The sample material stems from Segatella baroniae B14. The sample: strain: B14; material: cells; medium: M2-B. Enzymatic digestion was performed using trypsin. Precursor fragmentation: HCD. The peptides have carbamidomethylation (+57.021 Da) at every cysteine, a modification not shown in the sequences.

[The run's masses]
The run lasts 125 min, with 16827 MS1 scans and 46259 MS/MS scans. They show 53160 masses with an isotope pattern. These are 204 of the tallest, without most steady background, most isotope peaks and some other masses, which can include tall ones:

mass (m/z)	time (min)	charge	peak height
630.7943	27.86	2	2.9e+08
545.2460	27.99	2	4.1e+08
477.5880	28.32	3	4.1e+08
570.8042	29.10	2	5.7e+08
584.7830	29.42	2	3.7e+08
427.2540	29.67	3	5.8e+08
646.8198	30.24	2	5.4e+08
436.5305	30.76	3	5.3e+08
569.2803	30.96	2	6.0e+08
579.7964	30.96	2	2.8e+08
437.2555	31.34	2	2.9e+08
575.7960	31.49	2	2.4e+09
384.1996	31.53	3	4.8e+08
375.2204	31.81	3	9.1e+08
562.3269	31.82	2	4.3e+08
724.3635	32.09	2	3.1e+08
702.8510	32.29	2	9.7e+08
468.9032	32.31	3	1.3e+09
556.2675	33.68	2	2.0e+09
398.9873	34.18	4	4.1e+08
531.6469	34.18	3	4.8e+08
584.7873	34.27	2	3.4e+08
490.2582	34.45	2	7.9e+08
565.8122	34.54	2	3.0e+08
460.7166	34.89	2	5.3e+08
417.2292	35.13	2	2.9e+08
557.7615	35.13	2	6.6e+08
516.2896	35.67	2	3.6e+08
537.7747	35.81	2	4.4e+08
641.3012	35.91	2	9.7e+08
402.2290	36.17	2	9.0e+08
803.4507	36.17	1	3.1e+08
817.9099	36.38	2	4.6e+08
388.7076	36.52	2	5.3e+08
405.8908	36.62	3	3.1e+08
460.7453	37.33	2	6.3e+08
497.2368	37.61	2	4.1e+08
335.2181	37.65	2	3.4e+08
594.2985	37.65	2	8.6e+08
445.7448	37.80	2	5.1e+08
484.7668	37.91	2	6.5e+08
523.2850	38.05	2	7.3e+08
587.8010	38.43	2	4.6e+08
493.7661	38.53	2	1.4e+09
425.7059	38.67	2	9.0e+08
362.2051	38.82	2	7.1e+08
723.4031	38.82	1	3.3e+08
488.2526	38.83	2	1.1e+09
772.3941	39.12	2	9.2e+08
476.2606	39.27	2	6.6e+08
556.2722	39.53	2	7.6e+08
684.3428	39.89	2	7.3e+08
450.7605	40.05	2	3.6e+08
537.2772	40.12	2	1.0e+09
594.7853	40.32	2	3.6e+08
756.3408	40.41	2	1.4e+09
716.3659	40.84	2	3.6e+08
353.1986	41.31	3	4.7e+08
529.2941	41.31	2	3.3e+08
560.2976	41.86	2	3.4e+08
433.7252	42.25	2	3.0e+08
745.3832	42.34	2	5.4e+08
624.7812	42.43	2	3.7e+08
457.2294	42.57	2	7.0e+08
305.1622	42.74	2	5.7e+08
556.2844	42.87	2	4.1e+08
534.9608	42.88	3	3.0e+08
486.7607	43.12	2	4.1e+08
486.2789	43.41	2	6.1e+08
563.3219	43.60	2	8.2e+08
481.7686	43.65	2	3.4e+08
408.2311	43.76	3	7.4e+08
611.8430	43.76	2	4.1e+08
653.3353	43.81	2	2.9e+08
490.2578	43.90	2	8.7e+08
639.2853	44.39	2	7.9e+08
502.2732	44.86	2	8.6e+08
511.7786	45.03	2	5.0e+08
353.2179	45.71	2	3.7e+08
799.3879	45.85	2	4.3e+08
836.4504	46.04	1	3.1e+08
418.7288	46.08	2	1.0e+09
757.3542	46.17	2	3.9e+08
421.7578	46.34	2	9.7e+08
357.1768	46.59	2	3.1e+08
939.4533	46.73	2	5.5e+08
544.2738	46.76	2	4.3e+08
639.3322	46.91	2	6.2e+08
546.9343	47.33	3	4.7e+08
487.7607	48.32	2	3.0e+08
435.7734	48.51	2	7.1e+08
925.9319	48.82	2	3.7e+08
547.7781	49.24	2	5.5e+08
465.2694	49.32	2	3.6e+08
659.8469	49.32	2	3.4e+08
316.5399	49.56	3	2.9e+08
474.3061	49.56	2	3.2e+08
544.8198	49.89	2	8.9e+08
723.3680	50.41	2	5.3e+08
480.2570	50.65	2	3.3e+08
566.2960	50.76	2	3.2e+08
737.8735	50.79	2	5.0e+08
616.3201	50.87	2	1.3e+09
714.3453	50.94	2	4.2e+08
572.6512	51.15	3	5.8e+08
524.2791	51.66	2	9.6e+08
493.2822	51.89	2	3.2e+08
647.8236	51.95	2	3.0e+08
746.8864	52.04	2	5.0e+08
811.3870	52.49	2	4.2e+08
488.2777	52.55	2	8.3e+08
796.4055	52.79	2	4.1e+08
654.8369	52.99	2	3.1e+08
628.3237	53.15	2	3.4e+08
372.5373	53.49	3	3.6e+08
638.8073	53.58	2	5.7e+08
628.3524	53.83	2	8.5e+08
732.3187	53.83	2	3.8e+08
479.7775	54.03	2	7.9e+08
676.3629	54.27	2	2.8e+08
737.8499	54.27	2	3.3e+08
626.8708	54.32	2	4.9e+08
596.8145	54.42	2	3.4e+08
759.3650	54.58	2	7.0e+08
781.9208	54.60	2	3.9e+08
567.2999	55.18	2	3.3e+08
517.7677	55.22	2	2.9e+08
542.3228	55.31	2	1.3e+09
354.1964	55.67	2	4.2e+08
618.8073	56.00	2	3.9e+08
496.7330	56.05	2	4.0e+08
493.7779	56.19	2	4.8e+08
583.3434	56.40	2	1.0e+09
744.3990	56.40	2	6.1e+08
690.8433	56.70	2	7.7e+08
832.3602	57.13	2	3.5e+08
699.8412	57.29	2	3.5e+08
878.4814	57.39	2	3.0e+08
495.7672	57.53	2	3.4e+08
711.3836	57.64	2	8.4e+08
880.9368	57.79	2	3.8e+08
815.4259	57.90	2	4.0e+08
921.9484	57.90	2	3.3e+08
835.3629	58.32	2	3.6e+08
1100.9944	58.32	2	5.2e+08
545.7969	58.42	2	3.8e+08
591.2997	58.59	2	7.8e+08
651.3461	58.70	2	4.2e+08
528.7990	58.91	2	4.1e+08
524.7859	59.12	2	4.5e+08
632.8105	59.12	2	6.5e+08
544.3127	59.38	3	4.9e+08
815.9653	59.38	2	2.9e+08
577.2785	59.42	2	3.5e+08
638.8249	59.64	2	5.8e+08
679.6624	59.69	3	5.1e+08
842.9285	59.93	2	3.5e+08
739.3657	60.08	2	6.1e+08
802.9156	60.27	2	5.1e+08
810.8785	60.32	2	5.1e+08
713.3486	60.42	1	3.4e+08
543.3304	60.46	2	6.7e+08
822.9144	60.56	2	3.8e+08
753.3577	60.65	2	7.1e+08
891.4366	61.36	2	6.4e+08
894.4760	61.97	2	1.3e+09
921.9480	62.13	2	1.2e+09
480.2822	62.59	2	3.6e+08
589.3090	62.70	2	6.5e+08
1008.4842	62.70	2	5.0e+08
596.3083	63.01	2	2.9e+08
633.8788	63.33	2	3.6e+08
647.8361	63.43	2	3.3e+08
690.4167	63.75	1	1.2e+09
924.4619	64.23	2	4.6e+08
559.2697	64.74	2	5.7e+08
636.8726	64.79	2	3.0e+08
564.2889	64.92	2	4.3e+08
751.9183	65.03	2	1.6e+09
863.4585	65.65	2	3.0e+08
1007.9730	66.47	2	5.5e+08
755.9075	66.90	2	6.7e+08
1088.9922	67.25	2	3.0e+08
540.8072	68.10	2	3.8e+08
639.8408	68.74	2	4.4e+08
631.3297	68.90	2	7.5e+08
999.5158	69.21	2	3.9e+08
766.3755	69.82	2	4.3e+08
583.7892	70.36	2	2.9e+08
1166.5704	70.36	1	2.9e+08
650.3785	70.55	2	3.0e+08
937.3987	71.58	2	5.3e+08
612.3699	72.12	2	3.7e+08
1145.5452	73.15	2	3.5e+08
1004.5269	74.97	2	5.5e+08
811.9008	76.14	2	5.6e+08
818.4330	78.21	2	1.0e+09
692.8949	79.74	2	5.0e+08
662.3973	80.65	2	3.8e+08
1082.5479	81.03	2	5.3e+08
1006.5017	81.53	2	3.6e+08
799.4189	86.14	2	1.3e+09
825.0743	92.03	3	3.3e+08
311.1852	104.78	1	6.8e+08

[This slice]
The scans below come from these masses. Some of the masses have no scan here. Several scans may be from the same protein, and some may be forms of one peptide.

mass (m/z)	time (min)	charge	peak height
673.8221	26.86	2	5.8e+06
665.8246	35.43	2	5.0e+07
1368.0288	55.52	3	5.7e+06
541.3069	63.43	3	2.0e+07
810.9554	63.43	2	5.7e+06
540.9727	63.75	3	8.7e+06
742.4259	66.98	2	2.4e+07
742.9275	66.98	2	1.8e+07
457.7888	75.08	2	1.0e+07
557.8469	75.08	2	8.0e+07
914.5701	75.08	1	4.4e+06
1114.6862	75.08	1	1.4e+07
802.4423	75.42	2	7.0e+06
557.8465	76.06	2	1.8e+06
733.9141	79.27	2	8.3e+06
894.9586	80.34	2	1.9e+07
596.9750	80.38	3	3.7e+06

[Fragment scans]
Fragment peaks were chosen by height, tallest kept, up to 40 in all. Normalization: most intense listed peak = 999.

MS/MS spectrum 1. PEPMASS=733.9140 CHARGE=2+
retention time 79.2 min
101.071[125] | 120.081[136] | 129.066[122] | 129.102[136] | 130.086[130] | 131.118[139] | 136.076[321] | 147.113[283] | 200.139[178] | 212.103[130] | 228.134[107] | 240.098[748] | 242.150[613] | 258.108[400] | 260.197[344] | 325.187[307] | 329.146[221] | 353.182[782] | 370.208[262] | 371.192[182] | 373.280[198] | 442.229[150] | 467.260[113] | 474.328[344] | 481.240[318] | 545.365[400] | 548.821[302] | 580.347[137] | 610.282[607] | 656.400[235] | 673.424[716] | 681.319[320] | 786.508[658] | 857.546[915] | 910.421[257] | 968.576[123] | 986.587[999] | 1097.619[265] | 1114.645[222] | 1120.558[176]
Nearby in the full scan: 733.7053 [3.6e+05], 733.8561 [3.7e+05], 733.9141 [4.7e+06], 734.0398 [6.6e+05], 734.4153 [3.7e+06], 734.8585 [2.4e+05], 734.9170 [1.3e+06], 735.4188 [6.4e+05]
Fragment assignments:
y1	147.113
y2	260.197
y3	373.280
y4	474.328
y5	545.365
y6	673.424
y7	786.508
y8	857.546
y9	986.587
y10	1114.645
b2	240.098
b3	353.182
b4	481.240
b5	610.282
b6	681.319
y1-H2O	129.102
y1-NH3	130.086
y6-NH3	656.400
y9-H2O	968.576
y10-NH3	1097.619
y10-H2O++	548.821
a2	212.103
a3	325.187
QL internal	242.150
QE internal	258.108
QEA internal	329.146
QLQ internal	370.208
LQE internal	371.192
LQEA internal	442.229
immonium Q	101.071
Candidates, best first:
1) [-17.0265]-QQLQEAIQATILK (99%)

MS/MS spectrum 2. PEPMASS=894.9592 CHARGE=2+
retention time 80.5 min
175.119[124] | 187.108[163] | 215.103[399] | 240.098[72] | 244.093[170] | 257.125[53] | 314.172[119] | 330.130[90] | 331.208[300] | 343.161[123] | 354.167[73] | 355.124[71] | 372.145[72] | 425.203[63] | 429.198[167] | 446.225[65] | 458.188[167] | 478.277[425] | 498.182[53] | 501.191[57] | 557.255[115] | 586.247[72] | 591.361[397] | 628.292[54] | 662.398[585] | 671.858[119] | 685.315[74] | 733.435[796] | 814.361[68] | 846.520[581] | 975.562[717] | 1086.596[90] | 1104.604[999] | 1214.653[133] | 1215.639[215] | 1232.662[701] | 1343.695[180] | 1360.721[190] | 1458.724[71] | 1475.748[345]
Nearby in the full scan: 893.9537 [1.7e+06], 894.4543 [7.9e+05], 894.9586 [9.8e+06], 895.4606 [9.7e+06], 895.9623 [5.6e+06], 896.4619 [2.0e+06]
Fragment assignments:
y1	175.119
y3	331.208
y4	478.277
y5	591.361
y6	662.398
y7	733.435
y8	846.520
y9	975.562
y10	1104.604
y11	1232.662
y12	1360.721
y13	1475.748
b2	215.103
b3	314.172
b4	429.198
b5	557.255
b6	685.315
b7	814.361
y10-H2O	1086.596
y11-H2O	1214.653
y11-NH3	1215.639
y12-NH3	1343.695
y12-H2O++	671.858
a2	187.108
DQ internal	244.093
QQ internal	257.125
DVD internal	330.130
VDQ internal	343.161
DVDQ internal	458.188
DQQE internal	501.191
Candidates, best first:
1) VDVDQQEELAALFGVR (99%)

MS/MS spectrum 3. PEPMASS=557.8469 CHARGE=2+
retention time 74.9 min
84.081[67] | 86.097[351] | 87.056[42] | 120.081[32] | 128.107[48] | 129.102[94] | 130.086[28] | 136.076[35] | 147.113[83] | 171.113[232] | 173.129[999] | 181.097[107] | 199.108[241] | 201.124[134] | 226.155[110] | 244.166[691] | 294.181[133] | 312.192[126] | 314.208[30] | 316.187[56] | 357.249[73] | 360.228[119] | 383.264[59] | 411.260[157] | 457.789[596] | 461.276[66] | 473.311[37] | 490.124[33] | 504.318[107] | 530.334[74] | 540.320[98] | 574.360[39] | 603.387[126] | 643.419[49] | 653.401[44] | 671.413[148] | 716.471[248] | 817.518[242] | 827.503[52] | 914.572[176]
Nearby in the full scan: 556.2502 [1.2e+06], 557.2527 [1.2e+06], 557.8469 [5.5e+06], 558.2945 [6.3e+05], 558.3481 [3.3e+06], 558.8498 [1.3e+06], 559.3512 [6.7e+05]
Fragment assignments:
y1	147.113
y2	244.166
y3	357.249
y4	504.318
y5	603.387
y6	716.471
y7	817.518
y8	914.572
y8++	457.789
b2	201.124
y1-H2O	129.102
y1-NH3	130.086
y2-H2O	226.155
a2	173.129
PT-CO internal	171.113
PT-H2O internal	181.097
PT internal	199.108
IPT-H2O internal	294.181
IPT internal	312.192
TLV internal	314.208
LVF internal	360.228
PTLV internal	411.260
TLVF internal	461.276
LVFI internal	473.311
PTLVFI internal	671.413
immonium K-NH3	84.081
immonium L/I	86.097
immonium F	120.081
Candidates, best first:
1) SIPTLVFIPK (99%)

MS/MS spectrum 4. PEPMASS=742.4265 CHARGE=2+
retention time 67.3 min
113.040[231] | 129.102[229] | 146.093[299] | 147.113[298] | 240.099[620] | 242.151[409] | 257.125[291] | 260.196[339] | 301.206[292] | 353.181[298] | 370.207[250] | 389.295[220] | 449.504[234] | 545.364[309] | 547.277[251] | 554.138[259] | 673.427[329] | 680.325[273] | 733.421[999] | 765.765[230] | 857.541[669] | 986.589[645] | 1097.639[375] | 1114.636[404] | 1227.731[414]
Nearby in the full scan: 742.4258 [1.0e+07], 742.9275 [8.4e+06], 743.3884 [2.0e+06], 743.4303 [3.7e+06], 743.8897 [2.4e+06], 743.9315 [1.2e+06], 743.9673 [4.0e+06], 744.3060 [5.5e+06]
Relative to scan 1, the neutral mass is about 17.03 Da heavier. Recurring here: that scan's y1, y2, y5, y6, y8, y9 and y10. Shifted by that mass: scan 1's b2 to 257.125, b3 to 370.207.
Fragment assignments:
y1	147.113
y2	260.196
y5	545.364
y6	673.427
y8	857.541
y9	986.589
y10	1114.636
y11	1227.731
b2	257.125
b3	370.207
y1-H2O	129.102
y10-NH3	1097.639
b2-NH3	240.099
b3-NH3	353.181
b6-H2O	680.325
parent-H2O++	733.421
QL internal	242.151
Candidates, best first:
1) QQLQEAIQATILK (99%)

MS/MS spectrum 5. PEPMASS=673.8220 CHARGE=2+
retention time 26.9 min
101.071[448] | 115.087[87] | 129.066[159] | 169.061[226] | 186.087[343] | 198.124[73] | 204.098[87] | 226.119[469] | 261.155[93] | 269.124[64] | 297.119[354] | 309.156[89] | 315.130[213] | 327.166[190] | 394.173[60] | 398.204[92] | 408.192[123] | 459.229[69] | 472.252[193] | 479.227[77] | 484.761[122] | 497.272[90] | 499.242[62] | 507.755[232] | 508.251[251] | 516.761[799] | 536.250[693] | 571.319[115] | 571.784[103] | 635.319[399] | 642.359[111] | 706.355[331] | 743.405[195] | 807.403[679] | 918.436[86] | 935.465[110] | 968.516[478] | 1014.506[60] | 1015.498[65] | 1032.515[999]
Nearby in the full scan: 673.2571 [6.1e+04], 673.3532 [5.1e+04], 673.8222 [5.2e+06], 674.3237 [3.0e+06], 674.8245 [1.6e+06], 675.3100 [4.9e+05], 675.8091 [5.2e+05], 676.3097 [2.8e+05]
Fragment assignments:
y2	261.155
y3	408.192
y4	479.227
y5	536.250
y6	635.319
y7	706.355
y8	807.403
y9	935.465
y10	1032.515
y10++	516.761
b3	315.130
y5-CH4SO	472.252
y6-CH4SO	571.319
y7-CH4SO	642.359
y8-CH4SO	743.405
y9-NH3	918.436
y9-H2O++	459.229
y10-CH4SO	968.516
y10-H2O	1014.506
y10-CH4SO++	484.761
y10-H2O++	507.755
y10-NH3++	508.251
y11-H2O++	571.784
b2-H2O	169.061
b3-H2O	297.119
b4-H2O	394.173
GA internal	129.066
GQ internal	186.087
QP-CO internal	198.124
QP internal	226.119
PQT-H2O internal	309.156
PQT internal	327.166
PQTA internal	398.204
PQTAV internal	497.272
immonium Q	101.071
Candidates, best first:
1) EGQPQTAVGAM[+15.9949]NK (99%)

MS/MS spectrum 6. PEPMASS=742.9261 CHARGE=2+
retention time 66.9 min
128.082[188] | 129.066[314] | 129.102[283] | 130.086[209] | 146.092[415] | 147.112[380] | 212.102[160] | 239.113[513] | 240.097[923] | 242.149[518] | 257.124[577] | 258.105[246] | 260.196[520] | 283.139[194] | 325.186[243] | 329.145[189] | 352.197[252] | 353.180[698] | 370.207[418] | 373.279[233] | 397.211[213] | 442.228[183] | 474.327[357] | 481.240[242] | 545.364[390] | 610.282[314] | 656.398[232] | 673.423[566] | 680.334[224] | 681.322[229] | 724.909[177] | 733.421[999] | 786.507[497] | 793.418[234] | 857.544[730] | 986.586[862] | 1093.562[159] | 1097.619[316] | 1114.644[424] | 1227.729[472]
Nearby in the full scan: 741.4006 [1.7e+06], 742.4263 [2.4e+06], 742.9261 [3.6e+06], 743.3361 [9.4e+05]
Fragment assignments:
y1	147.112
y2	260.196
y3	373.279
y4	474.327
y5	545.364
y6	673.423
y7	786.507
y8	857.544
y9	986.586
y10	1114.644
y11	1227.729
b2	257.124
b3	370.207
y1-H2O	129.102
y1-NH3	130.086
y6-NH3	656.398
y10-NH3	1097.619
b2-H2O	239.113
b2-NH3	240.097
b3-H2O	352.197
b3-NH3	353.180
b4-NH3	481.240
b5-NH3	610.282
b6-H2O	680.334
b6-NH3	681.322
b7-H2O	793.418
b10-H2O	1093.562
parent-H2O++	733.421
QL internal	242.149
QE internal	258.105
QEA internal	329.145
LQEA internal	442.228
Candidates, best first:
1) QQLQEAIQATILK at M+1 (99%)

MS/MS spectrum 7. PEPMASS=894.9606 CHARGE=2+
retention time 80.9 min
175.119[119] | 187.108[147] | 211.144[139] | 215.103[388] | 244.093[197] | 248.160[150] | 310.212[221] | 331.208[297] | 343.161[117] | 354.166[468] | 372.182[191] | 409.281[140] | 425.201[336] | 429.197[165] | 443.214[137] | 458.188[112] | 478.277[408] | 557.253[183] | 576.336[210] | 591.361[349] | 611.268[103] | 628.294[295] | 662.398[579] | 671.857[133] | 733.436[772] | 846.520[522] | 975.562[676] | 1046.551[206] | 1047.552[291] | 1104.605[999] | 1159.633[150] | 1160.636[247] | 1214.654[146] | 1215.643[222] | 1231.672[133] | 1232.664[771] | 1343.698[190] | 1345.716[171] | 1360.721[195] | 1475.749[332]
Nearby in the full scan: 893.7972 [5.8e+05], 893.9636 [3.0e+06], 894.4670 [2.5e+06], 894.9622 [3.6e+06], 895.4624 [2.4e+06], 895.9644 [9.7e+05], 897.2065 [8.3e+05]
The same precursor as scan 2 and at about the same time. Recurring here: that scan's y6, y7, y8, y9, y10, y11, y12 and y13.
Fragment assignments:
y1	175.119
y3	331.208
y4	478.277
y5	591.361
y6	662.398
y7	733.436
y8	846.520
y9	975.562
y10	1104.605
y11	1232.664
y12	1360.721
y13	1475.749
b2	215.103
b4	429.197
b5	557.253
y11-H2O	1214.654
y11-NH3	1215.643
y12-NH3	1343.698
y12-H2O++	671.857
a2	187.108
DQ internal	244.093
VDQ internal	343.161
EELA internal	443.214
DVDQ internal	458.188
Candidates, best first:
1) VDVDQQEELAALFGVR (99%)

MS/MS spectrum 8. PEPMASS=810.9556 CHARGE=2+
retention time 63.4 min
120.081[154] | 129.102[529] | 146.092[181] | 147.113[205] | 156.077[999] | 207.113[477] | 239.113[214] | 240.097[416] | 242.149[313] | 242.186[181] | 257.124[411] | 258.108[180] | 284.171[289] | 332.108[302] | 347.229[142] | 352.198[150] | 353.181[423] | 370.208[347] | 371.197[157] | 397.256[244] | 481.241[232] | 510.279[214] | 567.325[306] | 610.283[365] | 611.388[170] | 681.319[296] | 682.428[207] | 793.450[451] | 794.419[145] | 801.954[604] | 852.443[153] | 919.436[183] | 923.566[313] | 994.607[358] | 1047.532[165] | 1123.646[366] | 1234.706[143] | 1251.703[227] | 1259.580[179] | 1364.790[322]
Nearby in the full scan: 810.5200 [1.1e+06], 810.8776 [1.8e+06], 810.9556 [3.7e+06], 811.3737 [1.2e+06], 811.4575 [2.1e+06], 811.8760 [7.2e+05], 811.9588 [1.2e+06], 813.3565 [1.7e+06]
Against scan 4, the neutral mass is about 137.06 Da heavier. Shared peaks include scan 4's b2 and b3. Shifted by that mass: that scan's y1 to 284.171 (y2 here), y2 to 397.256 (y3 here), y5 to 682.428 (y6 here), y8 to 994.607 (y9 here), y9 to 1123.646 (y10 here).
Fragment assignments:
y1	156.077
y2	284.171
y3	397.256
y5	611.388
y6	682.428
y8	923.566
y9	994.607
y10	1123.646
y11	1251.703
y12	1364.790
b2	257.124
b3	370.208
y7-NH3	793.450
b2-H2O	239.113
b2-NH3	240.097
b3-H2O	352.198
b3-NH3	353.181
b4-NH3	481.241
b5-NH3	610.283
b6-NH3	681.319
parent-H2O++	801.954
QL internal	242.149
LK internal	242.186
QE internal	258.108
Candidates, best first:
1) QQLQEAIQATILKH (99%)

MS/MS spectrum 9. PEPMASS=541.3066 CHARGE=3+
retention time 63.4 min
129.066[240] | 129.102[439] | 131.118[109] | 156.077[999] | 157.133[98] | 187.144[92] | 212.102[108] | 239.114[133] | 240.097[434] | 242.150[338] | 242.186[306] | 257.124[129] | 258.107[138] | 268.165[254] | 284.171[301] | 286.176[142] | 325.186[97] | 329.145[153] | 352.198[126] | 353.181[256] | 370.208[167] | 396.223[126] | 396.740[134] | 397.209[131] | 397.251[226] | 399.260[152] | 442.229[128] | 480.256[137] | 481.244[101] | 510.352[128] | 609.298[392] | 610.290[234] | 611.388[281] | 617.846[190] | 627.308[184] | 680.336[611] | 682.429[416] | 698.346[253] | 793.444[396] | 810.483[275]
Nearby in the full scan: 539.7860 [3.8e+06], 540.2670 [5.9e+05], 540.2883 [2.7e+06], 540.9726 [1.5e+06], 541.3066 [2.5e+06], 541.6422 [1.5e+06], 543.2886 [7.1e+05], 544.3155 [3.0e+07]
Fragment assignments:
y1	156.077
y2	284.171
y3	397.251
y5	611.388
y6	682.429
y7	810.483
b2	257.124
b3	370.208
b5	627.308
b6	698.346
y7-H2O++	396.740
y11-NH3++	617.846
b2-H2O	239.114
b2-NH3	240.097
b3-H2O	352.198
b3-NH3	353.181
b4-H2O	480.256
b4-NH3	481.244
b5-H2O	609.298
b6-H2O	680.336
QL internal	242.150
LK internal	242.186
QE internal	258.107
ATI-H2O internal	268.165
ATI internal	286.176
QEA internal	329.145
ATIL internal	399.260
LQEA internal	442.229
Candidates, best first:
1) QQLQEAIQATILKH at M+1 (99%)

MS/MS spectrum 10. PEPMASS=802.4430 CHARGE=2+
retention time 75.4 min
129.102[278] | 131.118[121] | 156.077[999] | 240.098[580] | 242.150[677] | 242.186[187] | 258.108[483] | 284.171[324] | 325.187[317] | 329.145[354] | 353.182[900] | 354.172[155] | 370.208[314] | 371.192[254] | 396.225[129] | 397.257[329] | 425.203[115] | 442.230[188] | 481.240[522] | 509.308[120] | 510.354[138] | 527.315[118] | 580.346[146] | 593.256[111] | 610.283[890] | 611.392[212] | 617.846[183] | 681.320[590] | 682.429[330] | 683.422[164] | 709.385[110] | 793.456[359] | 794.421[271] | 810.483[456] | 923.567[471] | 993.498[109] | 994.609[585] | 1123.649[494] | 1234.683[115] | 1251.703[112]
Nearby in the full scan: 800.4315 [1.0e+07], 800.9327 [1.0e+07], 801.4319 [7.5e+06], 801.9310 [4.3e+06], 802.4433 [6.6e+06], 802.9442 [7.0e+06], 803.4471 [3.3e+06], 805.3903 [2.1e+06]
Compared with scan 8, this peptide measures about 17.03 Da lighter. Shared peaks include that scan's y2, y3, y5, y6, y8, y9, y10 and y11. Moved by the same mass: that scan's b2 to 240.098, b3 to 353.182.
Fragment assignments:
y1	156.077
y2	284.171
y3	397.257
y5	611.392
y6	682.429
y7	810.483
y8	923.567
y9	994.609
y10	1123.649
y11	1251.703
b2	240.098
b3	353.182
b4	481.240
b5	610.283
b6	681.320
b9	993.498
y7-NH3	793.456
y11-NH3	1234.683
y11-NH3++	617.846
b5-NH3	593.256
a3	325.187
QL internal	242.150
LK internal	242.186
QE internal	258.108
QEA internal	329.145
QLQ internal	370.208
LQE internal	371.192
LQEA internal	442.230
Candidates, best first:
1) [-17.0265]-QQLQEAIQATILKH (99%)

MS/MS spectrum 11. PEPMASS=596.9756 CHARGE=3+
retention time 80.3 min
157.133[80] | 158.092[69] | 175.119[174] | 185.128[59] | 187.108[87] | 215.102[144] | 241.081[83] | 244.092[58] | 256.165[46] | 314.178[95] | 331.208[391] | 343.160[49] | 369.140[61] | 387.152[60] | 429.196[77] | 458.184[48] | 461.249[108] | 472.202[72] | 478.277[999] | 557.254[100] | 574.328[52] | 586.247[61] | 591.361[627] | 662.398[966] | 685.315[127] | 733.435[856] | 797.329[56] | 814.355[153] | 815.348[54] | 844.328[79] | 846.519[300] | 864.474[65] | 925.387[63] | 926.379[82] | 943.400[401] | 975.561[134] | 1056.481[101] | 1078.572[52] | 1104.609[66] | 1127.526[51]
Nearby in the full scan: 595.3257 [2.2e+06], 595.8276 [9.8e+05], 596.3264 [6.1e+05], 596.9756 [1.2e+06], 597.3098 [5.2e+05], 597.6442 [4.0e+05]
The same neutral mass as scan 2, at another charge and at about the same time. Shared peaks include that scan's y3, y4, y5, y6, y7, y8, y9 and y10.
Fragment assignments:
y1	175.119
y3	331.208
y4	478.277
y5	591.361
y6	662.398
y7	733.435
y8	846.519
y9	975.561
y10	1104.609
b2	215.102
b4	429.196
b5	557.254
b6	685.315
b7	814.355
b8	943.400
b9	1056.481
b10	1127.526
y1-NH3	158.092
y4-NH3	461.249
y5-NH3	574.328
b7-NH3	797.329
b8-H2O	925.387
b8-NH3	926.379
a2	187.108
LA-CO internal	157.133
LA internal	185.128
DQ internal	244.092
LAA internal	256.165
VDQ internal	343.160
QEE-H2O internal	369.140
QEE internal	387.152
DVDQ internal	458.184
Candidates, best first:
1) VDVDQQEELAALFGVR (99%)

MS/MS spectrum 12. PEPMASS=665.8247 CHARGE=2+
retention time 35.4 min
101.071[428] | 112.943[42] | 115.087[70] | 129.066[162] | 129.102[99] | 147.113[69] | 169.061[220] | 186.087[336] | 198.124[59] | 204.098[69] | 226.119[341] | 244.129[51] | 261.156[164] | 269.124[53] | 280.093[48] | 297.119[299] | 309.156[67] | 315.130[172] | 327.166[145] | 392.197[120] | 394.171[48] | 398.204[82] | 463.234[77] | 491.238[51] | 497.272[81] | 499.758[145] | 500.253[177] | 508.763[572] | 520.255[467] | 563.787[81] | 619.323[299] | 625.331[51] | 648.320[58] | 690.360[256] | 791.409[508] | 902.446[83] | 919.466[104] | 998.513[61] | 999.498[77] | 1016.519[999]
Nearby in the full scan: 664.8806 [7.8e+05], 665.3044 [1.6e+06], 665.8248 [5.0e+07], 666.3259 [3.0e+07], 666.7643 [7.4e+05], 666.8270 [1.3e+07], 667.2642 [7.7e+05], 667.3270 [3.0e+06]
Against scan 5, the neutral mass is about 15.99 Da lighter. Shared peaks include that scan's b3 and y2. Shifted by that mass: scan 5's y3 to 392.197, y4 to 463.234, y5 to 520.255, y6 to 619.323, y7 to 690.360.
Fragment assignments:
y1	147.113
y2	261.156
y3	392.197
y4	463.234
y5	520.255
y6	619.323
y7	690.360
y8	791.409
y9	919.466
y10	1016.519
y10++	508.763
b3	315.130
y1-H2O	129.102
y2-NH3	244.129
y9-NH3	902.446
y10-H2O	998.513
y10-NH3	999.498
y10-H2O++	499.758
y10-NH3++	500.253
y11-H2O++	563.787
b2-H2O	169.061
b3-H2O	297.119
b4-H2O	394.171
GA internal	129.066
GQ internal	186.087
QP-CO internal	198.124
QP internal	226.119
PQT-H2O internal	309.156
PQT internal	327.166
PQTA internal	398.204
PQTAV internal	497.272
immonium Q	101.071
Candidates, best first:
1) EGQPQTAVGAMNK (99%)

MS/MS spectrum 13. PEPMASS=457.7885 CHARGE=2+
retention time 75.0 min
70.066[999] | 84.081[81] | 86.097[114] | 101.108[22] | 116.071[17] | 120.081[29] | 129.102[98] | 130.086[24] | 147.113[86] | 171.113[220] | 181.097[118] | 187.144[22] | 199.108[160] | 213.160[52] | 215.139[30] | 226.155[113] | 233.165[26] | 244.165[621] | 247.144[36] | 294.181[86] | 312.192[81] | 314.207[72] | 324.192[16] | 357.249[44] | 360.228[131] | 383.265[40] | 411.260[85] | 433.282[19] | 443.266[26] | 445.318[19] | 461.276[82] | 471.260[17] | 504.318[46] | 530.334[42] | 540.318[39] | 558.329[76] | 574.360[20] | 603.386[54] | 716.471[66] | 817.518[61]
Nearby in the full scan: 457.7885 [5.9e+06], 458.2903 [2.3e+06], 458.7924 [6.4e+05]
Compared with scan 3, the neutral mass is about 200.12 Da lighter. The two peak together, so the shorter may have broken off the longer in the ion source. Shared peaks include scan 3's y1, y2, y3, y4, y5, y6 and y7.
Fragment assignments:
y1	147.113
y2	244.165
y3	357.249
y4	504.318
y5	603.386
y6	716.471
y7	817.518
b2	199.108
b3	312.192
b4	411.260
b5	558.329
y1-H2O	129.102
y1-NH3	130.086
y2-H2O	226.155
b2-H2O	181.097
b3-H2O	294.181
b5-H2O	540.318
a2	171.113
a4	383.265
a5	530.334
TL-CO internal	187.144
LV internal	213.160
TL internal	215.139
VF internal	247.144
TLV internal	314.207
LVF internal	360.228
TLVF internal	461.276
immonium P	70.066
immonium K-NH3	84.081
immonium L/I	86.097
immonium K	101.108
immonium F	120.081
Candidates, best first:
1) PTLVFIPK (99%)

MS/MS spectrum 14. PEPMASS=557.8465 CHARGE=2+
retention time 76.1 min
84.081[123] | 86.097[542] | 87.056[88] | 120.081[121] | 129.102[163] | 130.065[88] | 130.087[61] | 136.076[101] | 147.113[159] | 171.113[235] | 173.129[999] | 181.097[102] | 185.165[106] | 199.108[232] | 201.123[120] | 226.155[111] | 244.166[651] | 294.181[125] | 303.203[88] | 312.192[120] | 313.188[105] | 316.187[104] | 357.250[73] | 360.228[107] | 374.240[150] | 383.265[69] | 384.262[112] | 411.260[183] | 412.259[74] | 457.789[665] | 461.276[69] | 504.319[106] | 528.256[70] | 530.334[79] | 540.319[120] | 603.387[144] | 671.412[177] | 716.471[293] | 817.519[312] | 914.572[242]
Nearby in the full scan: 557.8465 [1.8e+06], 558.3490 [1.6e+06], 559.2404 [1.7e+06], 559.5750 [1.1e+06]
The same precursor as scan 3. Recurring here: that scan's y2, y3, y4, y5, y6, y7, y8 and y8++.
Fragment assignments:
y1	147.113
y2	244.166
y3	357.250
y4	504.319
y5	603.387
y6	716.471
y7	817.519
y8	914.572
y8++	457.789
b2	201.123
y1-H2O	129.102
y1-NH3	130.087
y2-H2O	226.155
a2	173.129
PT-CO internal	171.113
PT-H2O internal	181.097
PT internal	199.108
IPT-H2O internal	294.181
IPT internal	312.192
LVF internal	360.228
PTLV internal	411.260
TLVF internal	461.276
PTLVFI internal	671.412
immonium K-NH3	84.081
immonium L/I	86.097
immonium F	120.081
Candidates, best first:
1) SIPTLVFIPK (99%)

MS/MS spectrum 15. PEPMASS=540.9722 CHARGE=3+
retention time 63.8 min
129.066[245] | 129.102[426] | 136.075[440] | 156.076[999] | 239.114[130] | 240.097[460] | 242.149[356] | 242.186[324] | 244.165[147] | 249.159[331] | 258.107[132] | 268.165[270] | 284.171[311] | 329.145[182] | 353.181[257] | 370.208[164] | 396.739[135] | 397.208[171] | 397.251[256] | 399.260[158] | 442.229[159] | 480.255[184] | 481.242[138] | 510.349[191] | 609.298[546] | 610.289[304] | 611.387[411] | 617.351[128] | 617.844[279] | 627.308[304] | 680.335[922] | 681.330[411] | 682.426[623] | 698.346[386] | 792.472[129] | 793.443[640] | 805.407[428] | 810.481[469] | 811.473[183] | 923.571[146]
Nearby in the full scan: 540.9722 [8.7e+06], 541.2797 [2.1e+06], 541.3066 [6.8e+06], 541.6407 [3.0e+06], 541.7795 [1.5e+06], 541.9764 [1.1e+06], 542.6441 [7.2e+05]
Same neutral mass as scan 8, at another charge and at about the same time. Shared peaks include scan 8's b3, y1, y2, y3, y5, y6 and y8.
Fragment assignments:
y1	156.076
y2	284.171
y3	397.251
y5	611.387
y6	682.426
y7	810.481
y8	923.571
b3	370.208
b5	627.308
b6	698.346
y7-H2O	792.472
y7-H2O++	396.739
y11-H2O++	617.351
y11-NH3++	617.844
b2-H2O	239.114
b2-NH3	240.097
b3-NH3	353.181
b4-H2O	480.255
b4-NH3	481.242
b5-H2O	609.298
b6-H2O	680.335
QL internal	242.149
LK internal	242.186
QE internal	258.107
QEA internal	329.145
ATIL internal	399.260
LQEA internal	442.229
Candidates, best first:
1) QQLQEAIQATILKH (99%)

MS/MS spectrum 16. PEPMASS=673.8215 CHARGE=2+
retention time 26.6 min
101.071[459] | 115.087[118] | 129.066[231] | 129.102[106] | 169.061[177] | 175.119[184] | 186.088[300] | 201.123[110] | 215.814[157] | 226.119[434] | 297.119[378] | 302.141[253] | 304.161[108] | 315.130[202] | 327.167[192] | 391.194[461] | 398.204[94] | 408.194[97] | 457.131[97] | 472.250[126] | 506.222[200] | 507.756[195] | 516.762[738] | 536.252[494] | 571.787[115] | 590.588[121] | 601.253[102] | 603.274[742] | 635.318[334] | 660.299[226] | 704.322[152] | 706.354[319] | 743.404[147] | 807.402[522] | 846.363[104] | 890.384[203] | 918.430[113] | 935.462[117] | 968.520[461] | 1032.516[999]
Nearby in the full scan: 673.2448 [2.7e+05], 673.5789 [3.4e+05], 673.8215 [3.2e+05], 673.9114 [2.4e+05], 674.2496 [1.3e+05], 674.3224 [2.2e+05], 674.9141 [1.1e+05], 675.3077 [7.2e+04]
Same precursor as scan 5 and at about the same time. Shared peaks include that scan's y3, y5, y6, y7, y8, y9, y10 and y10++.
Fragment assignments:
y3	408.194
y5	536.252
y6	635.318
y7	706.354
y8	807.402
y9	935.462
y10	1032.516
y10++	516.762
b3	315.130
y1-H2O	129.102
y5-CH4SO	472.250
y8-CH4SO	743.404
y9-NH3	918.430
y10-CH4SO	968.520
y10-H2O++	507.756
y11-H2O++	571.787
b2-H2O	169.061
b3-H2O	297.119
GA internal	129.066
GQ internal	186.088
QP internal	226.119
PQT internal	327.167
PQTA internal	398.204
immonium Q	101.071
Candidates, best first:
1) EGQPQTAVGAM[+15.9949]NK (99%)

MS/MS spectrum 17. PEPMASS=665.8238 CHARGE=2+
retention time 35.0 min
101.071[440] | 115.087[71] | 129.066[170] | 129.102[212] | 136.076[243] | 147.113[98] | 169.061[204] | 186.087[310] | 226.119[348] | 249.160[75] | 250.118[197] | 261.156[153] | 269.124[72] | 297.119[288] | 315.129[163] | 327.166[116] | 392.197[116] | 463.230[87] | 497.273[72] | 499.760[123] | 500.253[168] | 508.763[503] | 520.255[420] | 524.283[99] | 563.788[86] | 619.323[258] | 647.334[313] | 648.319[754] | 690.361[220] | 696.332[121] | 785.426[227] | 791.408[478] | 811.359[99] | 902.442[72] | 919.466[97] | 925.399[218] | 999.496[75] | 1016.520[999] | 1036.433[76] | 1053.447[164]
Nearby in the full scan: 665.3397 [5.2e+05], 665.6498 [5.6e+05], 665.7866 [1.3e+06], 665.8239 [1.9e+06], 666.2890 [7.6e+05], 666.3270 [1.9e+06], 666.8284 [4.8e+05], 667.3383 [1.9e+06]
Same precursor as scan 12 and at about the same time. Recurring here: scan 12's y4, y5, y6, y7, y8, y9, y10 and y10++.
Fragment assignments:
y1	147.113
y2	261.156
y3	392.197
y4	463.230
y5	520.255
y6	619.323
y7	690.361
y8	791.408
y9	919.466
y10	1016.520
y10++	508.763
b3	315.129
y1-H2O	129.102
y9-NH3	902.442
y10-NH3	999.496
y10-H2O++	499.760
y10-NH3++	500.253
y11-H2O++	563.788
b2-H2O	169.061
b3-H2O	297.119
GA internal	129.066
GQ internal	186.087
QP internal	226.119
PQT internal	327.166
PQTAV internal	497.273
immonium Q	101.071
Candidates, best first:
1) EGQPQTAVGAMNK (99%)
Probably co-isolated: NYQNDGDSVYR, 2+, precursor 665.79. Ions: y4 524.283, y6 696.332, y7 811.359, y8 925.399

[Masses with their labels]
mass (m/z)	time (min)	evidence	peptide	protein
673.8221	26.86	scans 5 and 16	EGQPQTAVGAM[+15.9949]NK	trxA
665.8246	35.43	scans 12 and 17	EGQPQTAVGAMNK	trxA
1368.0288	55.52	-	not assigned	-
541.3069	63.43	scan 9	QQLQEAIQATILKH at M+1	trxA
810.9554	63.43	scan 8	QQLQEAIQATILKH	trxA
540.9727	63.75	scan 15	QQLQEAIQATILKH	trxA
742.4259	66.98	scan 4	QQLQEAIQATILK	trxA
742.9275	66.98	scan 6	QQLQEAIQATILK at M+1	trxA
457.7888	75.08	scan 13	PTLVFIPK	trxA
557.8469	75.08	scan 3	SIPTLVFIPK	trxA
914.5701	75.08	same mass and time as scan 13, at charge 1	PTLVFIPK	trxA
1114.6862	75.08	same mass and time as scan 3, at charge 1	SIPTLVFIPK	trxA
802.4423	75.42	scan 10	[-17.0265]-QQLQEAIQATILKH	trxA
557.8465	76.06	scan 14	SIPTLVFIPK	trxA
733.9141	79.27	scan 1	[-17.0265]-QQLQEAIQATILK	trxA
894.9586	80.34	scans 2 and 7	VDVDQQEELAALFGVR	trxA
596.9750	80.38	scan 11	VDVDQQEELAALFGVR	trxA

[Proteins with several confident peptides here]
- Scans 1, 2, 3, 4, 5, 6, 7, 8, 9, 10, 11, 12, 13, 14, 15, 16 and 17: 6 peptides of Thioredoxin (trxA, D8DTT2, Segatella baroniae). These scans cover residues 119-171 of its 171 residues.